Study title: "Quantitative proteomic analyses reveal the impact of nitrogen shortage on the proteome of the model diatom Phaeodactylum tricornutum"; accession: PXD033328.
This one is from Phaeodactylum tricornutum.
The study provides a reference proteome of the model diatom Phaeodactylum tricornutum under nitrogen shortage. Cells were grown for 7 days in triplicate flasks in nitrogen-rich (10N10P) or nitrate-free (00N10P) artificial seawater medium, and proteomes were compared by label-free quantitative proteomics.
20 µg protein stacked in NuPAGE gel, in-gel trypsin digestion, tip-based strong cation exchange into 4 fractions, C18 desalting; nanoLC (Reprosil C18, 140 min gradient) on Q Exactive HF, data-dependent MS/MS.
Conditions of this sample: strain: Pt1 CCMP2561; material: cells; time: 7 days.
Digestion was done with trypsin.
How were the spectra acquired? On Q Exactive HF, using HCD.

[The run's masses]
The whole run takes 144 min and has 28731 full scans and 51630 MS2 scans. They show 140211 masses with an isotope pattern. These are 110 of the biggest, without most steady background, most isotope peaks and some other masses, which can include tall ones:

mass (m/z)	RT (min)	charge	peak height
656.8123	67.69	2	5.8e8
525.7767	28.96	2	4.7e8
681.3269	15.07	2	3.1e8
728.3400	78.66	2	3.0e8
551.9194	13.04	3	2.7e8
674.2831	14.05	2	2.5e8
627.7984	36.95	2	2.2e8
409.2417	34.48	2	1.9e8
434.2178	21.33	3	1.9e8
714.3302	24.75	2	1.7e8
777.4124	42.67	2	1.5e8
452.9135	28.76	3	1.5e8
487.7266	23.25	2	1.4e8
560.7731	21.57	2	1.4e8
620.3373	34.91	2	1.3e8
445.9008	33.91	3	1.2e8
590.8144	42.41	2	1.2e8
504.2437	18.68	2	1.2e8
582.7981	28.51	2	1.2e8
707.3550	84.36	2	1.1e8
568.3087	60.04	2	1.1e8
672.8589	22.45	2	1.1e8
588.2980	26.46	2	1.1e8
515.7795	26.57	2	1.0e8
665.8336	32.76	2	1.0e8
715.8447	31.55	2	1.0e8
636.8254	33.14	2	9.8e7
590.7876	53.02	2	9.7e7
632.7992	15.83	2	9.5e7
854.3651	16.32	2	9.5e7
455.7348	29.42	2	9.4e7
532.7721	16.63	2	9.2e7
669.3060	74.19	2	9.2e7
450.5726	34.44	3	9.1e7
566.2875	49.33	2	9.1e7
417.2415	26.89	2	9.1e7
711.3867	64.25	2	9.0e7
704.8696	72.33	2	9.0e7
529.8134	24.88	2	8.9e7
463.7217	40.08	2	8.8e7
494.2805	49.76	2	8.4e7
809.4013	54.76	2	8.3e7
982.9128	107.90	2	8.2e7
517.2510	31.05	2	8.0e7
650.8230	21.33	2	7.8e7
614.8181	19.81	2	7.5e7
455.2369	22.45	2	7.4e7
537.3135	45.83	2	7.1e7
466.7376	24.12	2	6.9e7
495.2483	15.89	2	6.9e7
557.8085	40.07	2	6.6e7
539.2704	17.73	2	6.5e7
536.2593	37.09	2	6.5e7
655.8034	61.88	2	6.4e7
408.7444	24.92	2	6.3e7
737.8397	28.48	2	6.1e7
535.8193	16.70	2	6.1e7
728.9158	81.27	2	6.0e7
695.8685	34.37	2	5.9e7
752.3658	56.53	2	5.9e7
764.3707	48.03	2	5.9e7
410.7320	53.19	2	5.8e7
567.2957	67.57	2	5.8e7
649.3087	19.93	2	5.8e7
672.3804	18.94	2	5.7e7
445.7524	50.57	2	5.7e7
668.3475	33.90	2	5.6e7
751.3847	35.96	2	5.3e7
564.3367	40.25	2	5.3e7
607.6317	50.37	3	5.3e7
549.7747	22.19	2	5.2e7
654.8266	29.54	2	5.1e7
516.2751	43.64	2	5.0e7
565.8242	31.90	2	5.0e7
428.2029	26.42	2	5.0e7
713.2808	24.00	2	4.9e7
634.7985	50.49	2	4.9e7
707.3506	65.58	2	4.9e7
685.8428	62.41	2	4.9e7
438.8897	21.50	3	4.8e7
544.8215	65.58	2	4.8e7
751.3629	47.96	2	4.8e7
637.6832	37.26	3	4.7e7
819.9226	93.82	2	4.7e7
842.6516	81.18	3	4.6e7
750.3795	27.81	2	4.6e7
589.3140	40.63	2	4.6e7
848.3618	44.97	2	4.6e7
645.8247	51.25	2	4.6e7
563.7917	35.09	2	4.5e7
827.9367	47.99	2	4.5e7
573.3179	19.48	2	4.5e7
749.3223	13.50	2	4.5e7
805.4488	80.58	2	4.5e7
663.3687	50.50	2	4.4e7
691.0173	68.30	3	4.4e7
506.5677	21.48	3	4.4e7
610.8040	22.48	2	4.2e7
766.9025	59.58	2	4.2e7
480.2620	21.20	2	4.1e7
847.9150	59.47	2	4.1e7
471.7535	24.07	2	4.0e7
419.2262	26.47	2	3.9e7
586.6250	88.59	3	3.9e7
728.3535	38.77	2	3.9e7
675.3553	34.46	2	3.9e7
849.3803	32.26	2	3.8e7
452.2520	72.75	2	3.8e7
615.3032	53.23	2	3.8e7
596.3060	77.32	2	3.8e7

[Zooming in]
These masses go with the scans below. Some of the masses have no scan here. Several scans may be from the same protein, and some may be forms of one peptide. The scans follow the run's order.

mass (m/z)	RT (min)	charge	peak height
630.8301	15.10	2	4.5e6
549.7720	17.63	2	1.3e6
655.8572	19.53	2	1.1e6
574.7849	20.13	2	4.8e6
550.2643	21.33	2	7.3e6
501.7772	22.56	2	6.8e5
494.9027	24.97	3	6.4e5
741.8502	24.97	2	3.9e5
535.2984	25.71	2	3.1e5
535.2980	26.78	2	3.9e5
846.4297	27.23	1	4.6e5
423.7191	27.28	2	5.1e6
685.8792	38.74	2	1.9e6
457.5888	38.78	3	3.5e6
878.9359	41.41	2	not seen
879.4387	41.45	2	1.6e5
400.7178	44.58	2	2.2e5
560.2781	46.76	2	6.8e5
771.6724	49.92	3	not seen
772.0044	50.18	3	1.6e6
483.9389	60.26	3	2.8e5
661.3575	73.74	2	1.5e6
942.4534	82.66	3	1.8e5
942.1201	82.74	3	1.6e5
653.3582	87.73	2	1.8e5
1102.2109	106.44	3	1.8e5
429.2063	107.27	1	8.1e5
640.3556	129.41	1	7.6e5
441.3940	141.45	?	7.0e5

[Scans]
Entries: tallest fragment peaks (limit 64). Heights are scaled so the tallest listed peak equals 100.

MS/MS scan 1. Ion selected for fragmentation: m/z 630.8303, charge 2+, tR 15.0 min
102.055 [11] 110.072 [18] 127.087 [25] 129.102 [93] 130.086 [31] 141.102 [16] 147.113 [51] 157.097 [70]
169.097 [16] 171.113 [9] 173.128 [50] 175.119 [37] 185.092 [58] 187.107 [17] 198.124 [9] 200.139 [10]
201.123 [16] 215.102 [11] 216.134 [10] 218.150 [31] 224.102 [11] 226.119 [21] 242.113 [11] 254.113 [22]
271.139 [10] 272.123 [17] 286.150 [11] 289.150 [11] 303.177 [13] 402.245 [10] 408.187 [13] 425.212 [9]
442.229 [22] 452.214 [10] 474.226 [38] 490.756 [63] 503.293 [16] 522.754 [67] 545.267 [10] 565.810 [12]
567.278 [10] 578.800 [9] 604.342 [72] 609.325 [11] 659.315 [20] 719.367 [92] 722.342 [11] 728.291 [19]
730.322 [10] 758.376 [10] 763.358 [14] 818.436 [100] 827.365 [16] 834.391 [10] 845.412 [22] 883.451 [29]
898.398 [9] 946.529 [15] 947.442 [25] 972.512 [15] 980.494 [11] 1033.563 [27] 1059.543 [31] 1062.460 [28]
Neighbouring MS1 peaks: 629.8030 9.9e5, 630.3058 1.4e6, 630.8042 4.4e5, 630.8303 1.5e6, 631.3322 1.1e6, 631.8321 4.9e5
Proposed peptide: SPSK(carb)VDTTVQR
Confidence: uncertain, 60%
Lower-ranked matches: (carb)-SPSKVDTTVQR (outside chance, 25%)
From: 6-phosphogluconate dehydrogenase, decarboxylating (6PGDH, B7FXB5)
Peak labels for the first candidate: 175.119 is y1 | 303.177 is y2 | 402.245 is y3 | 503.293 is y4 | 604.342 is y5 | 719.367 is y6 | 818.436 is y7 | 185.092 is b2 | 272.123 is b3 | 286.150 is y2-NH3 | 972.512 is y8-NH3 | 1059.543 is y9-NH3 | 578.800 is y10-NH3^2 | 254.113 is b3-H2O | 425.212 is b4-H2O | 157.097 is a2

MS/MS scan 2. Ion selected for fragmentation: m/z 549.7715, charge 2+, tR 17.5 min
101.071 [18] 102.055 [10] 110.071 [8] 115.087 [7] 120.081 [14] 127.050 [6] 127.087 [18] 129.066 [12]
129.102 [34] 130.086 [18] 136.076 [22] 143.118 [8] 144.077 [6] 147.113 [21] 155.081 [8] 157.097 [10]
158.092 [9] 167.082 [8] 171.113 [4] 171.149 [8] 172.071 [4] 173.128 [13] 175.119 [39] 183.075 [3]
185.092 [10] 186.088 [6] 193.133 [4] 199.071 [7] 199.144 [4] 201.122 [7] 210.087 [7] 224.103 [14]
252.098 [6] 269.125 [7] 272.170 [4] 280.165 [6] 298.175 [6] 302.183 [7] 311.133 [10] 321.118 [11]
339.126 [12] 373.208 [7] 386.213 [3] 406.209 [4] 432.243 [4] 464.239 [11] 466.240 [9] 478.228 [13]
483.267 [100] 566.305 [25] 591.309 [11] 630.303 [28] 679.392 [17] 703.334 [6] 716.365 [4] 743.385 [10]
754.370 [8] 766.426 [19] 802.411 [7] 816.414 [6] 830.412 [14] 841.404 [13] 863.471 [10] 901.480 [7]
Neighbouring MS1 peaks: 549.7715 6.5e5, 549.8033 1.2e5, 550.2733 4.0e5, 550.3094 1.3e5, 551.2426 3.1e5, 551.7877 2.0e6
Proposed peptide: NGPSLM(ox)PGGPR
Confidence: secure, 99%
Lower-ranked matches: -
From: 6-phosphogluconate dehydrogenase, decarboxylating (6PGDH, B7FXB5)
Peak labels: 175.119 is y1 | 272.170 is y2 | 386.213 is y4 | 483.267 is y5 | 630.303 is y6 | 743.385 is y7 | 830.412 is y8 | 464.239 is y9^2 | 172.071 is b2 | 269.125 is b3 | 158.092 is y1-NH3 | 466.240 is y5-NH3 | 566.305 is y6-CH4SO | 679.392 is y7-CH4SO | 863.471 is y9-CH4SO | 432.243 is y9-CH4SO^2 | 252.098 is b3-NH3 | 339.126 is b4-NH3 | 144.077 is a2 | 280.165 is int PSL-H2O | 298.175 is int PSL

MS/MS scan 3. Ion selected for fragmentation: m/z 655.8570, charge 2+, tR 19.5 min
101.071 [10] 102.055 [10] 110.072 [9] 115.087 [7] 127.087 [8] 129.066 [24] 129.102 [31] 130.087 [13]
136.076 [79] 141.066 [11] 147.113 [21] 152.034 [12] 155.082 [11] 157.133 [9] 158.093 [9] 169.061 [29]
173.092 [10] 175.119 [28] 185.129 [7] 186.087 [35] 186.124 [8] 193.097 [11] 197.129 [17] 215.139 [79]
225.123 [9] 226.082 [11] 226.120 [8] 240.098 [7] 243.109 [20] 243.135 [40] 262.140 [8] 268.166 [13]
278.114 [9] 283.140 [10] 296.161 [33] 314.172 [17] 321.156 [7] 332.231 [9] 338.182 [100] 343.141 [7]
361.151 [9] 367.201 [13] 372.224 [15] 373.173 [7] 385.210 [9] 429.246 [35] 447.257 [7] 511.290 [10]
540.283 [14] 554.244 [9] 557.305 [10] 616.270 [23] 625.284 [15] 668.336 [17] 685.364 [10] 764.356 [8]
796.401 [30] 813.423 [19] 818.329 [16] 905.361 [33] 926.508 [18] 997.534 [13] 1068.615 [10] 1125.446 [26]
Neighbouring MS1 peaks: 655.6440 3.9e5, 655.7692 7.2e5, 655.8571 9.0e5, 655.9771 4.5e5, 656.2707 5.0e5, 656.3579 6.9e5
Proposed peptide: ELAAIQQQGPQK
Confidence: secure, 99%
Lower-ranked matches: -
From: Uncharacterized protein (PTTT1_LOCUS51144, A0A8J9TED6)
Peak labels: 147.113 is y1 | 372.224 is y3 | 429.246 is y4 | 557.305 is y5 | 685.364 is y6 | 813.423 is y7 | 926.508 is y8 | 243.135 is b2 | 314.172 is b3 | 385.210 is b4 | 129.102 is y1-H2O | 130.087 is y1-NH3 | 540.283 is y5-NH3 | 668.336 is y6-NH3 | 796.401 is y7-NH3 | 225.123 is b2-H2O | 296.161 is b3-H2O | 367.201 is b4-H2O | 102.055 is a1 | 215.139 is a2 | 283.140 is int QGP | 101.071 is Imm-Q

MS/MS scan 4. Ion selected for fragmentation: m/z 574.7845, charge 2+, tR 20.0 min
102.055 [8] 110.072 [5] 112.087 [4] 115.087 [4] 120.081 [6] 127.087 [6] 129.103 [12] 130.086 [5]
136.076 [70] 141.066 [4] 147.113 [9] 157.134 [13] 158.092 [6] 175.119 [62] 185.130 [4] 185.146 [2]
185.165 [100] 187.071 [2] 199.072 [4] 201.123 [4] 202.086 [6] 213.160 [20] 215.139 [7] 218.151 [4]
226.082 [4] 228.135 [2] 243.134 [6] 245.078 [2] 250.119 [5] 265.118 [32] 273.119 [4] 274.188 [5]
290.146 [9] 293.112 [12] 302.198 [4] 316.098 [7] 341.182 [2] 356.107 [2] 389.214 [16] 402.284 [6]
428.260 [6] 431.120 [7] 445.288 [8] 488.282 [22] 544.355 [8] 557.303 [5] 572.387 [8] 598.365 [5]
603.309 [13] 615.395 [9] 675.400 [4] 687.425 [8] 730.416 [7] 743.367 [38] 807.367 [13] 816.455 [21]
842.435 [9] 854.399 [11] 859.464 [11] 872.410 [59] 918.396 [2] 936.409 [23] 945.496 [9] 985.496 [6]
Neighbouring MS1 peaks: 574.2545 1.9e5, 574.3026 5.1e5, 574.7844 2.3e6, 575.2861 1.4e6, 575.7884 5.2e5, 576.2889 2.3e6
Proposed peptide: VIEGM(ox)DVVDR
Confidence: secure, 99%
Lower-ranked matches: -
From: peptidylprolyl isomerase (PTTT1_LOCUS21879, A0A8J9T5A8)
Peak labels: 175.119 is y1 | 290.146 is y2 | 389.214 is y3 | 488.282 is y4 | 603.309 is y5 | 807.367 is y7 | 936.409 is y8 | 213.160 is b2 | 158.092 is y1-NH3 | 273.119 is y2-NH3 | 743.367 is y7-CH4SO | 872.410 is y8-CH4SO | 918.396 is y8-H2O | 985.496 is y9-CH4SO | 185.165 is a2 | 102.055 is Imm-E | 112.087 is Imm-R-NH3

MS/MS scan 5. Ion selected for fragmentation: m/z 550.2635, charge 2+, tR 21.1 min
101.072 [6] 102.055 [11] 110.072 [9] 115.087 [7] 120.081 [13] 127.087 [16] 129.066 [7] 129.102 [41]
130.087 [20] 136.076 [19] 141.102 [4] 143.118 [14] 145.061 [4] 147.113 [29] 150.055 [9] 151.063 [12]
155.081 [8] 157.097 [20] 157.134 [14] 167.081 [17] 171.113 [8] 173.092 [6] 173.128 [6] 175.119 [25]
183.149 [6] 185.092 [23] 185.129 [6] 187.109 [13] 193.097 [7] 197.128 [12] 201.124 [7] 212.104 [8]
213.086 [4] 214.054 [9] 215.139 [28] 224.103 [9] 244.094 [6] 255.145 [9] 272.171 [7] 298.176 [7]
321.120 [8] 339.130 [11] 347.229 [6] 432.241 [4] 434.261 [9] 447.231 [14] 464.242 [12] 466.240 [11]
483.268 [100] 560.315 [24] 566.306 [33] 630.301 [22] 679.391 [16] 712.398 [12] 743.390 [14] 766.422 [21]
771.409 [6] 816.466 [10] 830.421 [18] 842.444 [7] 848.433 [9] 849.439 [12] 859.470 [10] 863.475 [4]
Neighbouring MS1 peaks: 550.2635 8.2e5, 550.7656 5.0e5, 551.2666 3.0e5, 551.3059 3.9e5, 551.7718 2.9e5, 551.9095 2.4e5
Compared with scan 2, the neutral mass is about 0.98 Da heavier. The peaks in common include that scan's y1, y2, y5, y6, y7, y8 and y9^2.
Proposed peptide: N(deam)GPSLM(ox)PGGPR
Confidence: secure, 98%
Lower-ranked matches: -
From: 6-phosphogluconate dehydrogenase, decarboxylating (6PGDH, B7FXB5)
Peak labels: 175.119 is y1 | 272.171 is y2 | 483.268 is y5 | 630.301 is y6 | 743.390 is y7 | 830.421 is y8 | 464.242 is y9^2 | 255.145 is y2-NH3 | 466.240 is y5-NH3 | 566.306 is y6-CH4SO | 679.391 is y7-CH4SO | 766.422 is y8-CH4SO | 863.475 is y9-CH4SO | 432.241 is y9-CH4SO^2 | 339.130 is b4-H2O | 145.061 is a2 | 212.104 is int PGG | 298.176 is int PSL

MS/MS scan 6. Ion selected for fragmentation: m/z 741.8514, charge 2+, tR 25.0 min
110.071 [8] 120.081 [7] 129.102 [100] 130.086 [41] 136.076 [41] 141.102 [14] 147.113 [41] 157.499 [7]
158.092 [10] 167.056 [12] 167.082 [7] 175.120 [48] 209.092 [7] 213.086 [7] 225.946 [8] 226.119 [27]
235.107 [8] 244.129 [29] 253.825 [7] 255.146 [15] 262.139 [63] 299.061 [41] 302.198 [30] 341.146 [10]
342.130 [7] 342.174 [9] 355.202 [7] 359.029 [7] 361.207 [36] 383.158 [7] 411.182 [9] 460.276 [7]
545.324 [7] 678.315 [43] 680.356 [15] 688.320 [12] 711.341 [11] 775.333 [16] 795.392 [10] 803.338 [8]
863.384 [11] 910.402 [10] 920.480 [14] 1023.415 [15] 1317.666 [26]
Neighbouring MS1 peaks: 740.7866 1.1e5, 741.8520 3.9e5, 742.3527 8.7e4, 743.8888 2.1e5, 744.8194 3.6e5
Proposed peptide: KDDLTDDGYVVDK
Confidence: secure, 99%
Lower-ranked matches: -
From: 6-phosphogluconate dehydrogenase, decarboxylating (6PGDH, B7FXB5)
Peak labels: 147.113 is y1 | 262.139 is y2 | 361.207 is y3 | 460.276 is y4 | 680.356 is y6 | 795.392 is y7 | 910.402 is y8 | 244.129 is b2 | 688.320 is b6 | 803.338 is b7 | 1023.415 is b9 | 129.102 is y1-H2O | 130.086 is y1-NH3 | 226.119 is b2-H2O | 341.146 is b3-H2O | 342.130 is b3-NH3 | 136.076 is Imm-Y

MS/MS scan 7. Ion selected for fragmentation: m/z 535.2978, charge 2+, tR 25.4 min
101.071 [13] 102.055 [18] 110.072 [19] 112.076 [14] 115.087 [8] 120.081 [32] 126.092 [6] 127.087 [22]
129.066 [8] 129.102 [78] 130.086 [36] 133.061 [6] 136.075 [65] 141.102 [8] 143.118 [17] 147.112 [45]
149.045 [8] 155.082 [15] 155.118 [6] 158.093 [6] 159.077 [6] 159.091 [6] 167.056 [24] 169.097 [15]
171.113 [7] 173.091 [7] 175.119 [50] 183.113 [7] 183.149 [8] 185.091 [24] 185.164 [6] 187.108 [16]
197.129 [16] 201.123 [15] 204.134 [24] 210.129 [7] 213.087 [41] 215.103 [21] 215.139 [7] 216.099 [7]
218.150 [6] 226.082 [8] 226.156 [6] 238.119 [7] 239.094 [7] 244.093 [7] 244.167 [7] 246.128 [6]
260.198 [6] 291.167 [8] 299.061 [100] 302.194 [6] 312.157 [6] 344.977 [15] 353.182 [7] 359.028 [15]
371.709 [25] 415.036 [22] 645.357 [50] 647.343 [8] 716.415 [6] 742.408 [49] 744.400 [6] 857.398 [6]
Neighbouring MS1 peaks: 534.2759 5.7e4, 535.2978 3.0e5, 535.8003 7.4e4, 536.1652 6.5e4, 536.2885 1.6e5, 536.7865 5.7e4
Proposed peptide: VDLPPSAVGSK
Confidence: secure, 98%
Lower-ranked matches: -
From: Uncharacterized protein (PTTT1_LOCUS47399, A0A8J9SF99)
Peak labels: 147.112 is y1 | 291.167 is y3 | 645.357 is y7 | 742.408 is y8 | 371.709 is y8^2 | 215.103 is b2 | 129.102 is y1-H2O | 130.086 is y1-NH3 | 187.108 is a2 | 353.182 is int PPSA

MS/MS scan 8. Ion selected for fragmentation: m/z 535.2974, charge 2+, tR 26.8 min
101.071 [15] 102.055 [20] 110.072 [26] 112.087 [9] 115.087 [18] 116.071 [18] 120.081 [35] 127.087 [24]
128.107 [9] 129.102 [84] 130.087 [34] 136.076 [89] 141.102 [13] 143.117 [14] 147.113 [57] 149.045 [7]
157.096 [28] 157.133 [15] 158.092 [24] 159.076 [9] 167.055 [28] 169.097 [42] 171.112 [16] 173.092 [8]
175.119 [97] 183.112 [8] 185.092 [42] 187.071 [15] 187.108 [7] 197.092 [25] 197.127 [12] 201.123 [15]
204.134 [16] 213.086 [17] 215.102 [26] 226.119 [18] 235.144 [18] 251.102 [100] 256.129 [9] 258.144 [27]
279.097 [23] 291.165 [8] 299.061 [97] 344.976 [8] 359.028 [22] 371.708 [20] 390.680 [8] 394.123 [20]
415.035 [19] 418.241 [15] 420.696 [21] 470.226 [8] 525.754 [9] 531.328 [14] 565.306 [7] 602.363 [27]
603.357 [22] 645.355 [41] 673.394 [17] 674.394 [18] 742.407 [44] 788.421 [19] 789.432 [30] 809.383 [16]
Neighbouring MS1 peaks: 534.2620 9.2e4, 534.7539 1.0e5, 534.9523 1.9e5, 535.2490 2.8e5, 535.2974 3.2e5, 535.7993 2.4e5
Same precursor as scan 7. Recurring here: that scan's b2, y1, y3, y7, y8 and y8^2.
Proposed peptide: VDLPPSAVGSK
Confidence: secure, 98%
Lower-ranked matches: -
From: Uncharacterized protein (PTTT1_LOCUS47399, A0A8J9SF99)
Peak labels: 147.113 is y1 | 291.165 is y3 | 645.355 is y7 | 742.407 is y8 | 371.708 is y8^2 | 215.102 is b2 | 129.102 is y1-H2O | 130.087 is y1-NH3 | 197.092 is b2-H2O | 187.108 is a2

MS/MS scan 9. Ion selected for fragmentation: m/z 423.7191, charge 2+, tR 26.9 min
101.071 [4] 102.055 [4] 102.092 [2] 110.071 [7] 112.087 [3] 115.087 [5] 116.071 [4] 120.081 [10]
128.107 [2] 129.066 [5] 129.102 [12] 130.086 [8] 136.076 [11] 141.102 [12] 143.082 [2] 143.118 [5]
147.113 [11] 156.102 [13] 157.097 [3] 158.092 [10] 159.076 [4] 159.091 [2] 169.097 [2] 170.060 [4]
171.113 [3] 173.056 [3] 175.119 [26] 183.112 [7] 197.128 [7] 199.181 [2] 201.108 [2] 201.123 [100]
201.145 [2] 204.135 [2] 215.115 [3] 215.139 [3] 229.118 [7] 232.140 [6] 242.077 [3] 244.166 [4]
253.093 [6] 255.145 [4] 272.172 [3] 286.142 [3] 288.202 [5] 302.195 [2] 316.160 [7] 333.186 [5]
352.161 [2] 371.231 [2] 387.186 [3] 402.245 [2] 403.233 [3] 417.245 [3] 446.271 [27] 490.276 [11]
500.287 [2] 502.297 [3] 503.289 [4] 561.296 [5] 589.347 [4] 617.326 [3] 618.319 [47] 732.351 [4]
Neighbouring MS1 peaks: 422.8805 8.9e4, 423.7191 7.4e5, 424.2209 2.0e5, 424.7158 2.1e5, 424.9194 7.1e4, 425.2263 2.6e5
Proposed peptide: DIGDLTGR
Confidence: secure, 99%
Lower-ranked matches: -
From: 6-phosphogluconate dehydrogenase, decarboxylating (6PGDH, B7FXB5)
Peak labels: 175.119 is y1 | 232.140 is y2 | 333.186 is y3 | 446.271 is y4 | 561.296 is y5 | 618.319 is y6 | 229.118 is b2 | 286.142 is b3 | 158.092 is y1-NH3 | 215.115 is y2-NH3 | 316.160 is y3-NH3 | 201.123 is a2 | 143.118 is int IG-CO | 159.076 is int TG | 171.113 is int IG | 173.056 is int GD | 197.128 is int LT-H2O | 215.139 is int LT | 387.186 is int GDLT | 112.087 is Imm-R-NH3

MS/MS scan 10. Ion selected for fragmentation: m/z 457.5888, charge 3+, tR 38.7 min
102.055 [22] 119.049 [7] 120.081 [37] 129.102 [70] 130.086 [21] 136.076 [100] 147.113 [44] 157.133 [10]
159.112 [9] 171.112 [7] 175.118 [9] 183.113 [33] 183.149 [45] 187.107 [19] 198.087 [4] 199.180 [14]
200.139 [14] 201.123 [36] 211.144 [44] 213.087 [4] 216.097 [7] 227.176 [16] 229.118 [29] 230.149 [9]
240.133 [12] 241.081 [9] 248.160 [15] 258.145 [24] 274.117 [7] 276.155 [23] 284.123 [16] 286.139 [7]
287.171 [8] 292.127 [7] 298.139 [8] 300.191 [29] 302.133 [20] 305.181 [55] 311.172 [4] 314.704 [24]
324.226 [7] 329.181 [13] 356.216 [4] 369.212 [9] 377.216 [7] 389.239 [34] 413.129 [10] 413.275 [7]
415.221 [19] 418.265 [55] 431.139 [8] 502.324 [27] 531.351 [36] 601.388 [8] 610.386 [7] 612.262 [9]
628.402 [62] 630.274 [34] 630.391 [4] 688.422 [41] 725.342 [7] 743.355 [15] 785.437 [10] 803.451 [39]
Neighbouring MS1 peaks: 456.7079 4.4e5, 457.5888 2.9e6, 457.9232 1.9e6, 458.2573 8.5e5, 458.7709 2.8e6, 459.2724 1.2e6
Proposed peptide: AKEEGDLPLIGTK
Confidence: secure, 99%
Lower-ranked matches: -
From: a variant or close relative of 6-phosphogluconate dehydrogenase, decarboxylating (6PGDH, B7FXB5)
Peak labels: 147.113 is y1 | 248.160 is y2 | 305.181 is y3 | 418.265 is y4 | 531.351 is y5 | 628.402 is y6 | 314.704 is y6^2 | 200.139 is b2 | 329.181 is b3 | 630.274 is b6 | 743.355 is b7 | 129.102 is y1-H2O | 130.086 is y1-NH3 | 230.149 is y2-H2O | 287.171 is y3-H2O | 201.123 is y4-NH3^2 | 610.386 is y6-H2O | 183.113 is b2-NH3 | 311.172 is b3-H2O | 612.262 is b6-H2O | 725.342 is b7-H2O | 286.139 is int GDL | 324.226 is int LPL | 431.139 is int EEGD | 102.055 is Imm-E

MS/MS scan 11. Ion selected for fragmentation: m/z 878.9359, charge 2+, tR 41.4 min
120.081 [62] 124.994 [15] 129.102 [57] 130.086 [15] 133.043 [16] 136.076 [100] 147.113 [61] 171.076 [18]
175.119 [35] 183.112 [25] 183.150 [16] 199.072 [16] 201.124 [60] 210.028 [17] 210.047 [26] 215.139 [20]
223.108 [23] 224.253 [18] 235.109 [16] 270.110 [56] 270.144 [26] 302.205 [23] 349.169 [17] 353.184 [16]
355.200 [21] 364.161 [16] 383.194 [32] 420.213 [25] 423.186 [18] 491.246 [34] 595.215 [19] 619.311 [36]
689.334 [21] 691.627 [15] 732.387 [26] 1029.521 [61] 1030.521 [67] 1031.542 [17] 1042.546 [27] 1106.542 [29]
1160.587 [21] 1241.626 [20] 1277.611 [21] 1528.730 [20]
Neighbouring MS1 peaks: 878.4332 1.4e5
Proposed peptide: VTSYAQGM(ox)GIIQAASDK as its M+1 isotope
Confidence: secure, 99%
Lower-ranked matches: -
From: 6-phosphogluconate dehydrogenase, decarboxylating (6PGDH, B7FXB5)
Peak labels: 147.113 is y1 | 349.169 is y3 | 420.213 is y4 | 491.246 is y5 | 619.311 is y6 | 732.387 is y7 | 1106.542 is y11 | 201.124 is b2 | 129.102 is y1-H2O | 130.086 is y1-NH3 | 1042.546 is y11-CH4SO | 183.112 is b2-H2O | 270.144 is b3-H2O | 689.334 is b7-H2O | 423.186 is int TSYA | 136.076 is Imm-Y

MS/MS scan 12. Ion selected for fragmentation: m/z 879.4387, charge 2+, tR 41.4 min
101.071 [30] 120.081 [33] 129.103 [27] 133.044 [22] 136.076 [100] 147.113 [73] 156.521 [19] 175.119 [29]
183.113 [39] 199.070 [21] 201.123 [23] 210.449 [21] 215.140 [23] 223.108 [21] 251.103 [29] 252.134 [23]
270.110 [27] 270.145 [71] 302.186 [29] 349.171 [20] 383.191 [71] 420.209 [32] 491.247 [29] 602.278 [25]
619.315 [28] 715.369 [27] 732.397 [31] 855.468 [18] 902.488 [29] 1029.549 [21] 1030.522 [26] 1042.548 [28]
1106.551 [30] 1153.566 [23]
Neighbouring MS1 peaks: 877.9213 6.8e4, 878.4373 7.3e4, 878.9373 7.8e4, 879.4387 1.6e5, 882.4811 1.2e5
Proposed peptide: VTSYAQGM(ox)GIIQAASDK as its M+2 isotope
Confidence: secure, 99%
Lower-ranked matches: -
From: 6-phosphogluconate dehydrogenase, decarboxylating (6PGDH, B7FXB5)
Peak labels: 147.113 is y1 | 349.171 is y3 | 420.209 is y4 | 491.247 is y5 | 619.315 is y6 | 732.397 is y7 | 902.488 is y9 | 1106.551 is y11 | 201.123 is b2 | 129.103 is y1-H2O | 602.278 is y6-NH3 | 715.369 is y7-NH3 | 1042.548 is y11-CH4SO | 183.113 is b2-H2O | 270.145 is b3-H2O | 223.108 is int SY-CO | 251.103 is int SY | 101.071 is Imm-Q | 136.076 is Imm-Y

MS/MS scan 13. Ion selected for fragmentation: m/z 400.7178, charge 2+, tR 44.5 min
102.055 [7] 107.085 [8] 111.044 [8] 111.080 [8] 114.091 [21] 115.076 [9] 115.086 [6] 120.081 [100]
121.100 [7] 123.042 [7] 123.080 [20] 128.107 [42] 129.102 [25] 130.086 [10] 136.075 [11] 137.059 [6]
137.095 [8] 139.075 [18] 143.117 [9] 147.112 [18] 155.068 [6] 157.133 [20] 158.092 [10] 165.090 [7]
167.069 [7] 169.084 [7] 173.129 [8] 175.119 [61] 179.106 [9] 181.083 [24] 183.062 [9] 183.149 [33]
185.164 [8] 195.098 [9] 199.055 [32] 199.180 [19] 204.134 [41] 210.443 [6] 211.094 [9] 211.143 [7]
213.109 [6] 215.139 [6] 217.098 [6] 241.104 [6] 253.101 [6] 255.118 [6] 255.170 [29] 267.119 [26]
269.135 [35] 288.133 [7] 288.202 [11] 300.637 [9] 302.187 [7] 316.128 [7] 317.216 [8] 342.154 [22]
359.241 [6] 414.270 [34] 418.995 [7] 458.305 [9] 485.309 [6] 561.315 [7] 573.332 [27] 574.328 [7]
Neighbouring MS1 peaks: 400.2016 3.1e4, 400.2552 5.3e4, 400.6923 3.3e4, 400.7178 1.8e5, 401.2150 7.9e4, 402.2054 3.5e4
Proposed peptide: (pyro)-QGFAPIGK
Confidence: secure, 99%
Lower-ranked matches: -
From: peptidylprolyl isomerase (PTTT1_LOCUS21879, A0A8J9T5A8)
Peak labels: 147.112 is y1 | 204.134 is y2 | 317.216 is y3 | 414.270 is y4 | 485.309 is y5 | 316.128 is b3 | 129.102 is y1-H2O | 130.086 is y1-NH3 | 288.133 is a3 | 120.081 is Imm-F

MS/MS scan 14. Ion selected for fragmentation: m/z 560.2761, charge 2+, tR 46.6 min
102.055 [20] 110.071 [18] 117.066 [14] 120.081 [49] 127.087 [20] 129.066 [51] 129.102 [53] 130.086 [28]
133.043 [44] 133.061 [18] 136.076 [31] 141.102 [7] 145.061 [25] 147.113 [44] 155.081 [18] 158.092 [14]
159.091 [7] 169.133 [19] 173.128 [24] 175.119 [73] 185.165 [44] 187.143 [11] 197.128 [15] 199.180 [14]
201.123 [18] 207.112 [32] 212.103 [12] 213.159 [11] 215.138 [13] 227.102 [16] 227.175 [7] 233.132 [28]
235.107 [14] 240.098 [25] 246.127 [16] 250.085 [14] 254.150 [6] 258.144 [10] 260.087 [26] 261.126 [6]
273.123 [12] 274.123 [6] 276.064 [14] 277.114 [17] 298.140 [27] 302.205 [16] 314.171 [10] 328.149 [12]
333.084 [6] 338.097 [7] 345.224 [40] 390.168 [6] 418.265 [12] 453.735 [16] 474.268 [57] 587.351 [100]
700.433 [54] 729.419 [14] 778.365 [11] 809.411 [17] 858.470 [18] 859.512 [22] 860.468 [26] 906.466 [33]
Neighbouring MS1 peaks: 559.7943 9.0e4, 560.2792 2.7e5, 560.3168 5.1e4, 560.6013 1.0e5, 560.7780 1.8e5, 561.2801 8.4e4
Proposed peptide: SGDC(cam)LLEAVR
Confidence: secure, 99%
Lower-ranked matches: -
From: uracil phosphoribosyltransferase (PTTT1_LOCUS46222, A0A8J9T4Z8)
Peak labels: 175.119 is y1 | 345.224 is y3 | 474.268 is y4 | 587.351 is y5 | 700.433 is y6 | 860.468 is y7 | 145.061 is b2 | 260.087 is b3 | 158.092 is y1-NH3 | 117.066 is a2 | 314.171 is int LEA | 333.084 is int GDC(cam) | 102.055 is Imm-E | 133.043 is Imm-C(cam)

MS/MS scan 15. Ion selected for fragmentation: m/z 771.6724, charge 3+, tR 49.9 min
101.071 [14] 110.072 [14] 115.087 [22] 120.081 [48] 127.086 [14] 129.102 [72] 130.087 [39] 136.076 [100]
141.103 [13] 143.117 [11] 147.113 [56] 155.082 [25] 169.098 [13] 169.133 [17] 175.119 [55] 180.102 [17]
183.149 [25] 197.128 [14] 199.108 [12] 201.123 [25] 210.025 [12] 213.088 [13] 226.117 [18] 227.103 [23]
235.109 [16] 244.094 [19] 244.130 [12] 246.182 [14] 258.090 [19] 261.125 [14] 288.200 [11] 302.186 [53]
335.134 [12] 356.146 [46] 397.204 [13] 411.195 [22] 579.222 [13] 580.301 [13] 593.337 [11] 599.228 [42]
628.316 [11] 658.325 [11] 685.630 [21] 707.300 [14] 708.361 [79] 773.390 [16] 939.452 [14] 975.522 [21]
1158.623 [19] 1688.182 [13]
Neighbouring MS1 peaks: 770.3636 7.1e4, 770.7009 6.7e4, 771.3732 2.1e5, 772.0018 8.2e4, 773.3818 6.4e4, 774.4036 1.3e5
Proposed peptide: AGDPEEPC(cam)TGYC(cam)GPIGAGNYVK as its M+1 isotope
Confidence: probable, 90%
Lower-ranked matches: -
From: 6-phosphogluconate dehydrogenase, decarboxylating (6PGDH, B7FXB5)
Peak labels: 147.113 is y1 | 246.182 is y2 | 580.301 is y5 | 708.361 is y7 | 975.522 is y10 | 244.094 is b3 | 599.228 is b6 | 129.102 is y1-H2O | 130.087 is y1-NH3 | 101.071 is a2 | 335.134 is int GNY | 356.146 is int PEE | 579.222 is int PC(cam)TGY | 136.076 is Imm-Y

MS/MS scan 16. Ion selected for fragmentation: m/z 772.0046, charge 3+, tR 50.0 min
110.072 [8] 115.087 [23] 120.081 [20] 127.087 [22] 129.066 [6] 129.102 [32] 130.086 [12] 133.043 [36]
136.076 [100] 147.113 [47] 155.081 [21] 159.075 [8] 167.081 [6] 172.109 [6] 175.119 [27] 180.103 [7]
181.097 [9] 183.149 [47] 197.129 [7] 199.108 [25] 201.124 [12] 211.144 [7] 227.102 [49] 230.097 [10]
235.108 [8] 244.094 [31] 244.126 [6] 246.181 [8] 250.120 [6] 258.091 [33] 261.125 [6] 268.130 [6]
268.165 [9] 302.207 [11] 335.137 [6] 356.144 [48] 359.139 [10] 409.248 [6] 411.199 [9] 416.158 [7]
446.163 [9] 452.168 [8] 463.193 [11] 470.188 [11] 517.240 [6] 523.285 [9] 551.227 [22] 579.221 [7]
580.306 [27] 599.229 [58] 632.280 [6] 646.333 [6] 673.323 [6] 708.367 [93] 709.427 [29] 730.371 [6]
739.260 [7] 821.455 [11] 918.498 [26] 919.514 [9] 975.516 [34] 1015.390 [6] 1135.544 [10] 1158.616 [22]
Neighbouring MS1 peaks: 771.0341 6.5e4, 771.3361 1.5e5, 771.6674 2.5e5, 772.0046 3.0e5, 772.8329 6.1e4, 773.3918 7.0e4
Proposed peptide: AGDPEEPC(cam)TGYC(cam)GPIGAGNYVK as its M+2 isotope
Confidence: secure, 99%
Lower-ranked matches: -
From: 6-phosphogluconate dehydrogenase, decarboxylating (6PGDH, B7FXB5)
Peak labels: 147.113 is y1 | 246.181 is y2 | 409.248 is y3 | 523.285 is y4 | 580.306 is y5 | 708.367 is y7 | 821.455 is y8 | 918.498 is y9 | 975.516 is y10 | 1135.544 is y11 | 129.066 is b2 | 244.094 is b3 | 470.188 is b5 | 599.229 is b6 | 129.102 is y1-H2O | 130.086 is y1-NH3 | 127.087 is int GP-CO | 155.081 is int GP | 159.075 is int TG | 183.149 is int PI-CO | 199.108 is int PE-CO | 211.144 is int PI | 227.102 is int PE | 230.097 is int PC(cam)-CO | 258.091 is int PC(cam) | 268.165 is int GPI | 335.137 is int GNY | 356.144 is int PEE | 359.139 is int PC(cam)T | 416.158 is int PC(cam)TG | 579.221 is int PC(cam)TGY | 133.043 is Imm-C(cam) | 136.076 is Imm-Y

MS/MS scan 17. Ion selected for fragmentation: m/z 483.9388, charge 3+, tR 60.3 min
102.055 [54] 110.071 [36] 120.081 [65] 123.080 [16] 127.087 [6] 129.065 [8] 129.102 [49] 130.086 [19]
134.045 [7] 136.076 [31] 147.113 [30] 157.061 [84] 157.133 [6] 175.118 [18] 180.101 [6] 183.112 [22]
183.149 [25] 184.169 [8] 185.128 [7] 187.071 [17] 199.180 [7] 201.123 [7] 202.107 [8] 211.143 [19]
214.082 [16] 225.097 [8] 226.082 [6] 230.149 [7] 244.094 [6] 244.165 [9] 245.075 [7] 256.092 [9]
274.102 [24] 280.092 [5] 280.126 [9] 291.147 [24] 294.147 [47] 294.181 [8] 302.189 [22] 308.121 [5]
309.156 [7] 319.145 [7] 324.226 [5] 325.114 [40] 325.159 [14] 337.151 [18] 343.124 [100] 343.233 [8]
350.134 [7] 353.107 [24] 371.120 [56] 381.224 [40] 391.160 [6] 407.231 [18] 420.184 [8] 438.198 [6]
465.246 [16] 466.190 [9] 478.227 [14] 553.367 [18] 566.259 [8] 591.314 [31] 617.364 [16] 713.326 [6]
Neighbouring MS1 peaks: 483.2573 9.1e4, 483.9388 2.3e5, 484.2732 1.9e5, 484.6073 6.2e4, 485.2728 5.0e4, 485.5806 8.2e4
Proposed peptide: KAYDLIEPIIM(ox)K
Confidence: secure, 99%
Lower-ranked matches: -
From: 6-phosphogluconate dehydrogenase, decarboxylating (6PGDH, B7FXB5)
Peak labels: 147.113 is y1 | 294.147 is y2 | 407.231 is y3 | 617.364 is y5 | 478.227 is b4 | 591.314 is b5 | 129.102 is y1-H2O | 130.086 is y1-NH3 | 230.149 is y2-CH4SO | 343.233 is y3-CH4SO | 553.367 is y5-CH4SO | 183.112 is b2-NH3 | 102.055 is Imm-E | 136.076 is Imm-Y

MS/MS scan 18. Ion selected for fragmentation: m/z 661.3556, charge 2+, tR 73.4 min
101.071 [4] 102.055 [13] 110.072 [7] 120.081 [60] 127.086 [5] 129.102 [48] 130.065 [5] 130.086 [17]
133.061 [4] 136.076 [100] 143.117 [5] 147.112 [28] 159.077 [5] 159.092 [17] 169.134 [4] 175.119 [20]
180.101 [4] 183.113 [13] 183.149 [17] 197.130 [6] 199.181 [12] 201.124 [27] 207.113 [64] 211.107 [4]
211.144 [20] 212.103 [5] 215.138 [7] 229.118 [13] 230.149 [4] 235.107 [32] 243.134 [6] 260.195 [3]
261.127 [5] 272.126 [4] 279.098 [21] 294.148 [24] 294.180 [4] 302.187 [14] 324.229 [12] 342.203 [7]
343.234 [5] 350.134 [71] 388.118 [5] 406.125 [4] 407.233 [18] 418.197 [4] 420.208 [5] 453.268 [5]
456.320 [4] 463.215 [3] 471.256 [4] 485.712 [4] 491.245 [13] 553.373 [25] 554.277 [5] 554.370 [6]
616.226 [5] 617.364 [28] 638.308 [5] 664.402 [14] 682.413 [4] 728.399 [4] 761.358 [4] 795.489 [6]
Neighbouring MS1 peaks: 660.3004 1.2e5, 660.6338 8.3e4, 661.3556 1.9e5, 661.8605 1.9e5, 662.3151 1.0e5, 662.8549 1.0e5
Against scan 17, this peptide measures about 128.10 Da lighter. Shared peaks include scan 17's y1, y2, y3 and y5. Moved by the same mass: scan 17's b4 to 350.134 (b3 here), b5 to 463.215 (b4 here).
Proposed peptide: AYDLIEPIIM(ox)K
Confidence: secure, 99%
Lower-ranked matches: -
From: 6-phosphogluconate dehydrogenase, decarboxylating (6PGDH, B7FXB5)
Peak labels: 147.112 is y1 | 294.148 is y2 | 407.233 is y3 | 617.364 is y5 | 235.107 is b2 | 350.134 is b3 | 463.215 is b4 | 129.102 is y1-H2O | 130.086 is y1-NH3 | 230.149 is y2-CH4SO | 343.234 is y3-CH4SO | 456.320 is y4-CH4SO | 553.373 is y5-CH4SO | 682.413 is y6-CH4SO | 728.399 is y6-H2O | 207.113 is a2 | 183.149 is int PI-CO | 201.124 is int DL-CO | 211.144 is int PI | 215.138 is int IE-CO | 229.118 is int DL | 243.134 is int IE | 261.127 is int IM(ox) | 279.098 is int YD | 324.229 is int PII | 342.203 is int DLI | 453.268 is int LIEP | 102.055 is Imm-E | 136.076 is Imm-Y

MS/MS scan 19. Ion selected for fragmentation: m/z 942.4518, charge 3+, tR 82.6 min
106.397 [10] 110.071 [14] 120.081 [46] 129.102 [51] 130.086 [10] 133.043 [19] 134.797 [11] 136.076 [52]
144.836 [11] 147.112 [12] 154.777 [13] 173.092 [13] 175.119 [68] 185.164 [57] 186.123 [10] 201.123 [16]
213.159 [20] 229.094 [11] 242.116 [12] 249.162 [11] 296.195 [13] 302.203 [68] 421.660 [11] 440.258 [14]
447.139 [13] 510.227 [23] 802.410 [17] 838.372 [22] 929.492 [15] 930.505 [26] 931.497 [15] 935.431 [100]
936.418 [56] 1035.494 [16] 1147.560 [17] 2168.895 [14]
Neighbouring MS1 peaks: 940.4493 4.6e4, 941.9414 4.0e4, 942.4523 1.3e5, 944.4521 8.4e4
Proposed peptide: IVTAC(cam)VDEGLNDDKFIVPGVGDYGDR as its M+1 isotope
Confidence: uncertain, 50%
Lower-ranked matches: IVTAC(cam)VDEGLN(deam)DDKFIVPGVGDYGDR (outside chance, 5%)
From: uracil phosphoribosyltransferase (PTTT1_LOCUS46222, A0A8J9T4Z8), if the peptide is right
Peak labels for the first candidate: 175.119 is y1 | 510.227 is y4 | 838.372 is y8 | 935.431 is y9 | 1147.560 is y11 | 213.159 is b2 | 296.195 is b3-H2O | 185.164 is a2 | 173.092 is int TA | 201.123 is int VT | 120.081 is Imm-F | 133.043 is Imm-C(cam) | 136.076 is Imm-Y

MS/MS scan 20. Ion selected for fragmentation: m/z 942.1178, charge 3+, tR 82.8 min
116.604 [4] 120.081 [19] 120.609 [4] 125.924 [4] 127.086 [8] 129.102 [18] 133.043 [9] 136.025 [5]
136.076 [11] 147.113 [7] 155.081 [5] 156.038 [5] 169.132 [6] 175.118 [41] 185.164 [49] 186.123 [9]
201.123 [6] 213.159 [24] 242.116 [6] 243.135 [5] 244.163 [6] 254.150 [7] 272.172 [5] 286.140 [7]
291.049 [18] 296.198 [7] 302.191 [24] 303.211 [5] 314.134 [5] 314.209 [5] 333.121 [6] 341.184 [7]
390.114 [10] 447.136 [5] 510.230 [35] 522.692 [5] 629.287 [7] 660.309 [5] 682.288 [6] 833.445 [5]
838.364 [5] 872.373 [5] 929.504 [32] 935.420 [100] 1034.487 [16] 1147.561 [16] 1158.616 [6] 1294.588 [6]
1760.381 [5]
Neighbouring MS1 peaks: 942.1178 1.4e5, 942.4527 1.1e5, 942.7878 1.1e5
Proposed peptide: IVTAC(cam)VDEGLNDDKFIVPGVGDYGDR
Confidence: probable, 90%
Lower-ranked matches: -
From: uracil phosphoribosyltransferase (PTTT1_LOCUS46222, A0A8J9T4Z8)
Peak labels: 175.118 is y1 | 510.230 is y4 | 682.288 is y6 | 838.364 is y8 | 935.420 is y9 | 1034.487 is y10 | 1147.561 is y11 | 213.159 is b2 | 314.209 is b3 | 296.198 is b3-H2O | 185.164 is a2 | 127.086 is int PG-CO | 155.081 is int PG | 201.123 is int VT | 254.150 is int VPG | 333.121 is int TAC(cam) | 120.081 is Imm-F | 133.043 is Imm-C(cam) | 136.076 is Imm-Y

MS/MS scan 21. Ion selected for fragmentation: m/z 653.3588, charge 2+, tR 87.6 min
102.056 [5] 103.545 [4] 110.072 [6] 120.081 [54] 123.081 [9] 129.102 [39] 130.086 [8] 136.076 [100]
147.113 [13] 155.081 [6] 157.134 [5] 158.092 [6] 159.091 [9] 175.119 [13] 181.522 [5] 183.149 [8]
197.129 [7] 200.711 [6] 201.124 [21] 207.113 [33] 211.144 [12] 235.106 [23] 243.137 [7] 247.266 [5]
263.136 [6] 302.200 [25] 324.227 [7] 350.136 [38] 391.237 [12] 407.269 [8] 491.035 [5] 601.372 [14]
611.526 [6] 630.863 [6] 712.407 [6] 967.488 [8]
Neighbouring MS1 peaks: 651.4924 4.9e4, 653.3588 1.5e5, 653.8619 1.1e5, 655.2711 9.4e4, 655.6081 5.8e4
Against scan 18, the neutral mass is about 15.99 Da lighter. Recurring here: scan 18's b2, b3 and y1. Moved by the same mass: that scan's y3 to 391.237, y5 to 601.372.
Proposed peptide: AYDLIEPIIMK
Confidence: secure, 99%
Lower-ranked matches: -
From: 6-phosphogluconate dehydrogenase, decarboxylating (6PGDH, B7FXB5)
Peak labels: 147.113 is y1 | 391.237 is y3 | 601.372 is y5 | 235.106 is b2 | 350.136 is b3 | 129.102 is y1-H2O | 130.086 is y1-NH3 | 712.407 is y6-H2O | 207.113 is a2 | 183.149 is int PI-CO | 211.144 is int PI | 324.227 is int PII | 102.056 is Imm-E | 136.076 is Imm-Y

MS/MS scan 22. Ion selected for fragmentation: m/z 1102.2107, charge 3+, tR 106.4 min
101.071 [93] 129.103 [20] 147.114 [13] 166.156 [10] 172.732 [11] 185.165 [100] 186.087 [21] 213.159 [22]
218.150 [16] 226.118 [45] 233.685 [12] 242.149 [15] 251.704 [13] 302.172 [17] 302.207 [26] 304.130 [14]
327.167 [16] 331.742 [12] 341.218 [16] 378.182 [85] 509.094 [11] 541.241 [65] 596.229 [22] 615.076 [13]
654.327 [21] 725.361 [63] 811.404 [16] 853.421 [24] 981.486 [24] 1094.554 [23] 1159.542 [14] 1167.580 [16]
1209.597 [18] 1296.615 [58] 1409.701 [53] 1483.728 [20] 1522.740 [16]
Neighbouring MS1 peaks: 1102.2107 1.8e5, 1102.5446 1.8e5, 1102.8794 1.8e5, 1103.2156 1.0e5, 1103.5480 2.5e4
Proposed peptide: VLQGPSNEM(ox)PQVDKDQILSDLQQALYC(cam)AK
Confidence: secure, 99%
Lower-ranked matches: -
From: 6-phosphogluconate dehydrogenase, decarboxylating (6PGDH, B7FXB5)
Peak labels: 147.114 is y1 | 218.150 is y2 | 378.182 is y3 | 541.241 is y4 | 654.327 is y5 | 725.361 is y6 | 853.421 is y7 | 981.486 is y8 | 1094.554 is y9 | 1209.597 is y10 | 1409.701 is y12 | 213.159 is b2 | 341.218 is b3 | 1296.615 is b12 | 129.103 is y1-H2O | 1522.740 is b14-NH3 | 185.165 is a2 | 186.087 is int QG | 226.118 is int PQ | 242.149 is int LQ | 101.071 is Imm-Q

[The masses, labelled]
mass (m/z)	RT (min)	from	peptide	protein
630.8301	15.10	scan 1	SPSK(carb)VDTTVQR (site uncertain)	6PGDH
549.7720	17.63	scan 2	NGPSLM(ox)PGGPR	6PGDH
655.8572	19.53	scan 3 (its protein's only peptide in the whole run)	ELAAIQQQGPQK	Uncharacterized protein (A0A8J9TED6) (rests on one peptide)
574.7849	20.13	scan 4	VIEGM(ox)DVVDR	peptidylprolyl isomerase (A0A8J9T5A8)
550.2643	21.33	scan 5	N(deam)GPSLM(ox)PGGPR	6PGDH
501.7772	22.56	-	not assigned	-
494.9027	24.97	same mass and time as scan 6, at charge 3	KDDLTDDGYVVDK	6PGDH
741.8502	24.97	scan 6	KDDLTDDGYVVDK	6PGDH
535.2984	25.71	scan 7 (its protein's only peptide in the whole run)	VDLPPSAVGSK	Uncharacterized protein (A0A8J9SF99) (rests on one peptide)
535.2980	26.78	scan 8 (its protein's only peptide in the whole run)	VDLPPSAVGSK	Uncharacterized protein (A0A8J9SF99) (rests on one peptide)
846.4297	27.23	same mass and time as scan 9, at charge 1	DIGDLTGR	6PGDH
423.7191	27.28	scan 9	DIGDLTGR	6PGDH
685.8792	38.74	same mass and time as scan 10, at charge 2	AKEEGDLPLIGTK	a variant or close relative of 6PGDH
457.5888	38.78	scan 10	AKEEGDLPLIGTK	a variant or close relative of 6PGDH
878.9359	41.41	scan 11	VTSYAQGM(ox)GIIQAASDK as its M+1 isotope	6PGDH
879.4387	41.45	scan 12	VTSYAQGM(ox)GIIQAASDK as its M+2 isotope	6PGDH
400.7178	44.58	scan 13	(pyro)-QGFAPIGK	peptidylprolyl isomerase (A0A8J9T5A8)
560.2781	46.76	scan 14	SGDC(cam)LLEAVR	uracil phosphoribosyltransferase (A0A8J9T4Z8)
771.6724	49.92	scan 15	AGDPEEPC(cam)TGYC(cam)GPIGAGNYVK as its M+1 isotope	6PGDH
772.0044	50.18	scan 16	AGDPEEPC(cam)TGYC(cam)GPIGAGNYVK as its M+2 isotope	6PGDH
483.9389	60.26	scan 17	KAYDLIEPIIM(ox)K	6PGDH
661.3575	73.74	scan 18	AYDLIEPIIM(ox)K	6PGDH
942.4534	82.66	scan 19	IVTAC(cam)VDEGLNDDKFIVPGVGDYGDR as its M+1 isotope (uncertain)	uracil phosphoribosyltransferase (A0A8J9T4Z8), if the peptide is right
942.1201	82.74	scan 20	IVTAC(cam)VDEGLNDDKFIVPGVGDYGDR	uracil phosphoribosyltransferase (A0A8J9T4Z8)
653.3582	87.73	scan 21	AYDLIEPIIMK	6PGDH
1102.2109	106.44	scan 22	VLQGPSNEM(ox)PQVDKDQILSDLQQALYC(cam)AK	6PGDH
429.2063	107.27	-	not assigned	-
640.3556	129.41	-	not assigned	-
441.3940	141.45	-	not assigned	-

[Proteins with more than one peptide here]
- Scans 1, 2, 5, 6, 9, 10, 11, 12, 15, 16, 17, 18, 21 and 22: 10 peptides of 6-phosphogluconate dehydrogenase, decarboxylating (6PGDH, B7FXB5) or of its close relatives.
- Scans 4 and 13: 2 peptides of peptidylprolyl isomerase (PTTT1_LOCUS21879, A0A8J9T5A8). These scans cover residues 83-100 of its 145 residues.
- Scans 14 and 20: 2 peptides of uracil phosphoribosyltransferase (PTTT1_LOCUS46222, A0A8J9T4Z8). These scans cover residues 45-54 and 149-174 of its 179 residues. Scan 19 may belong here too.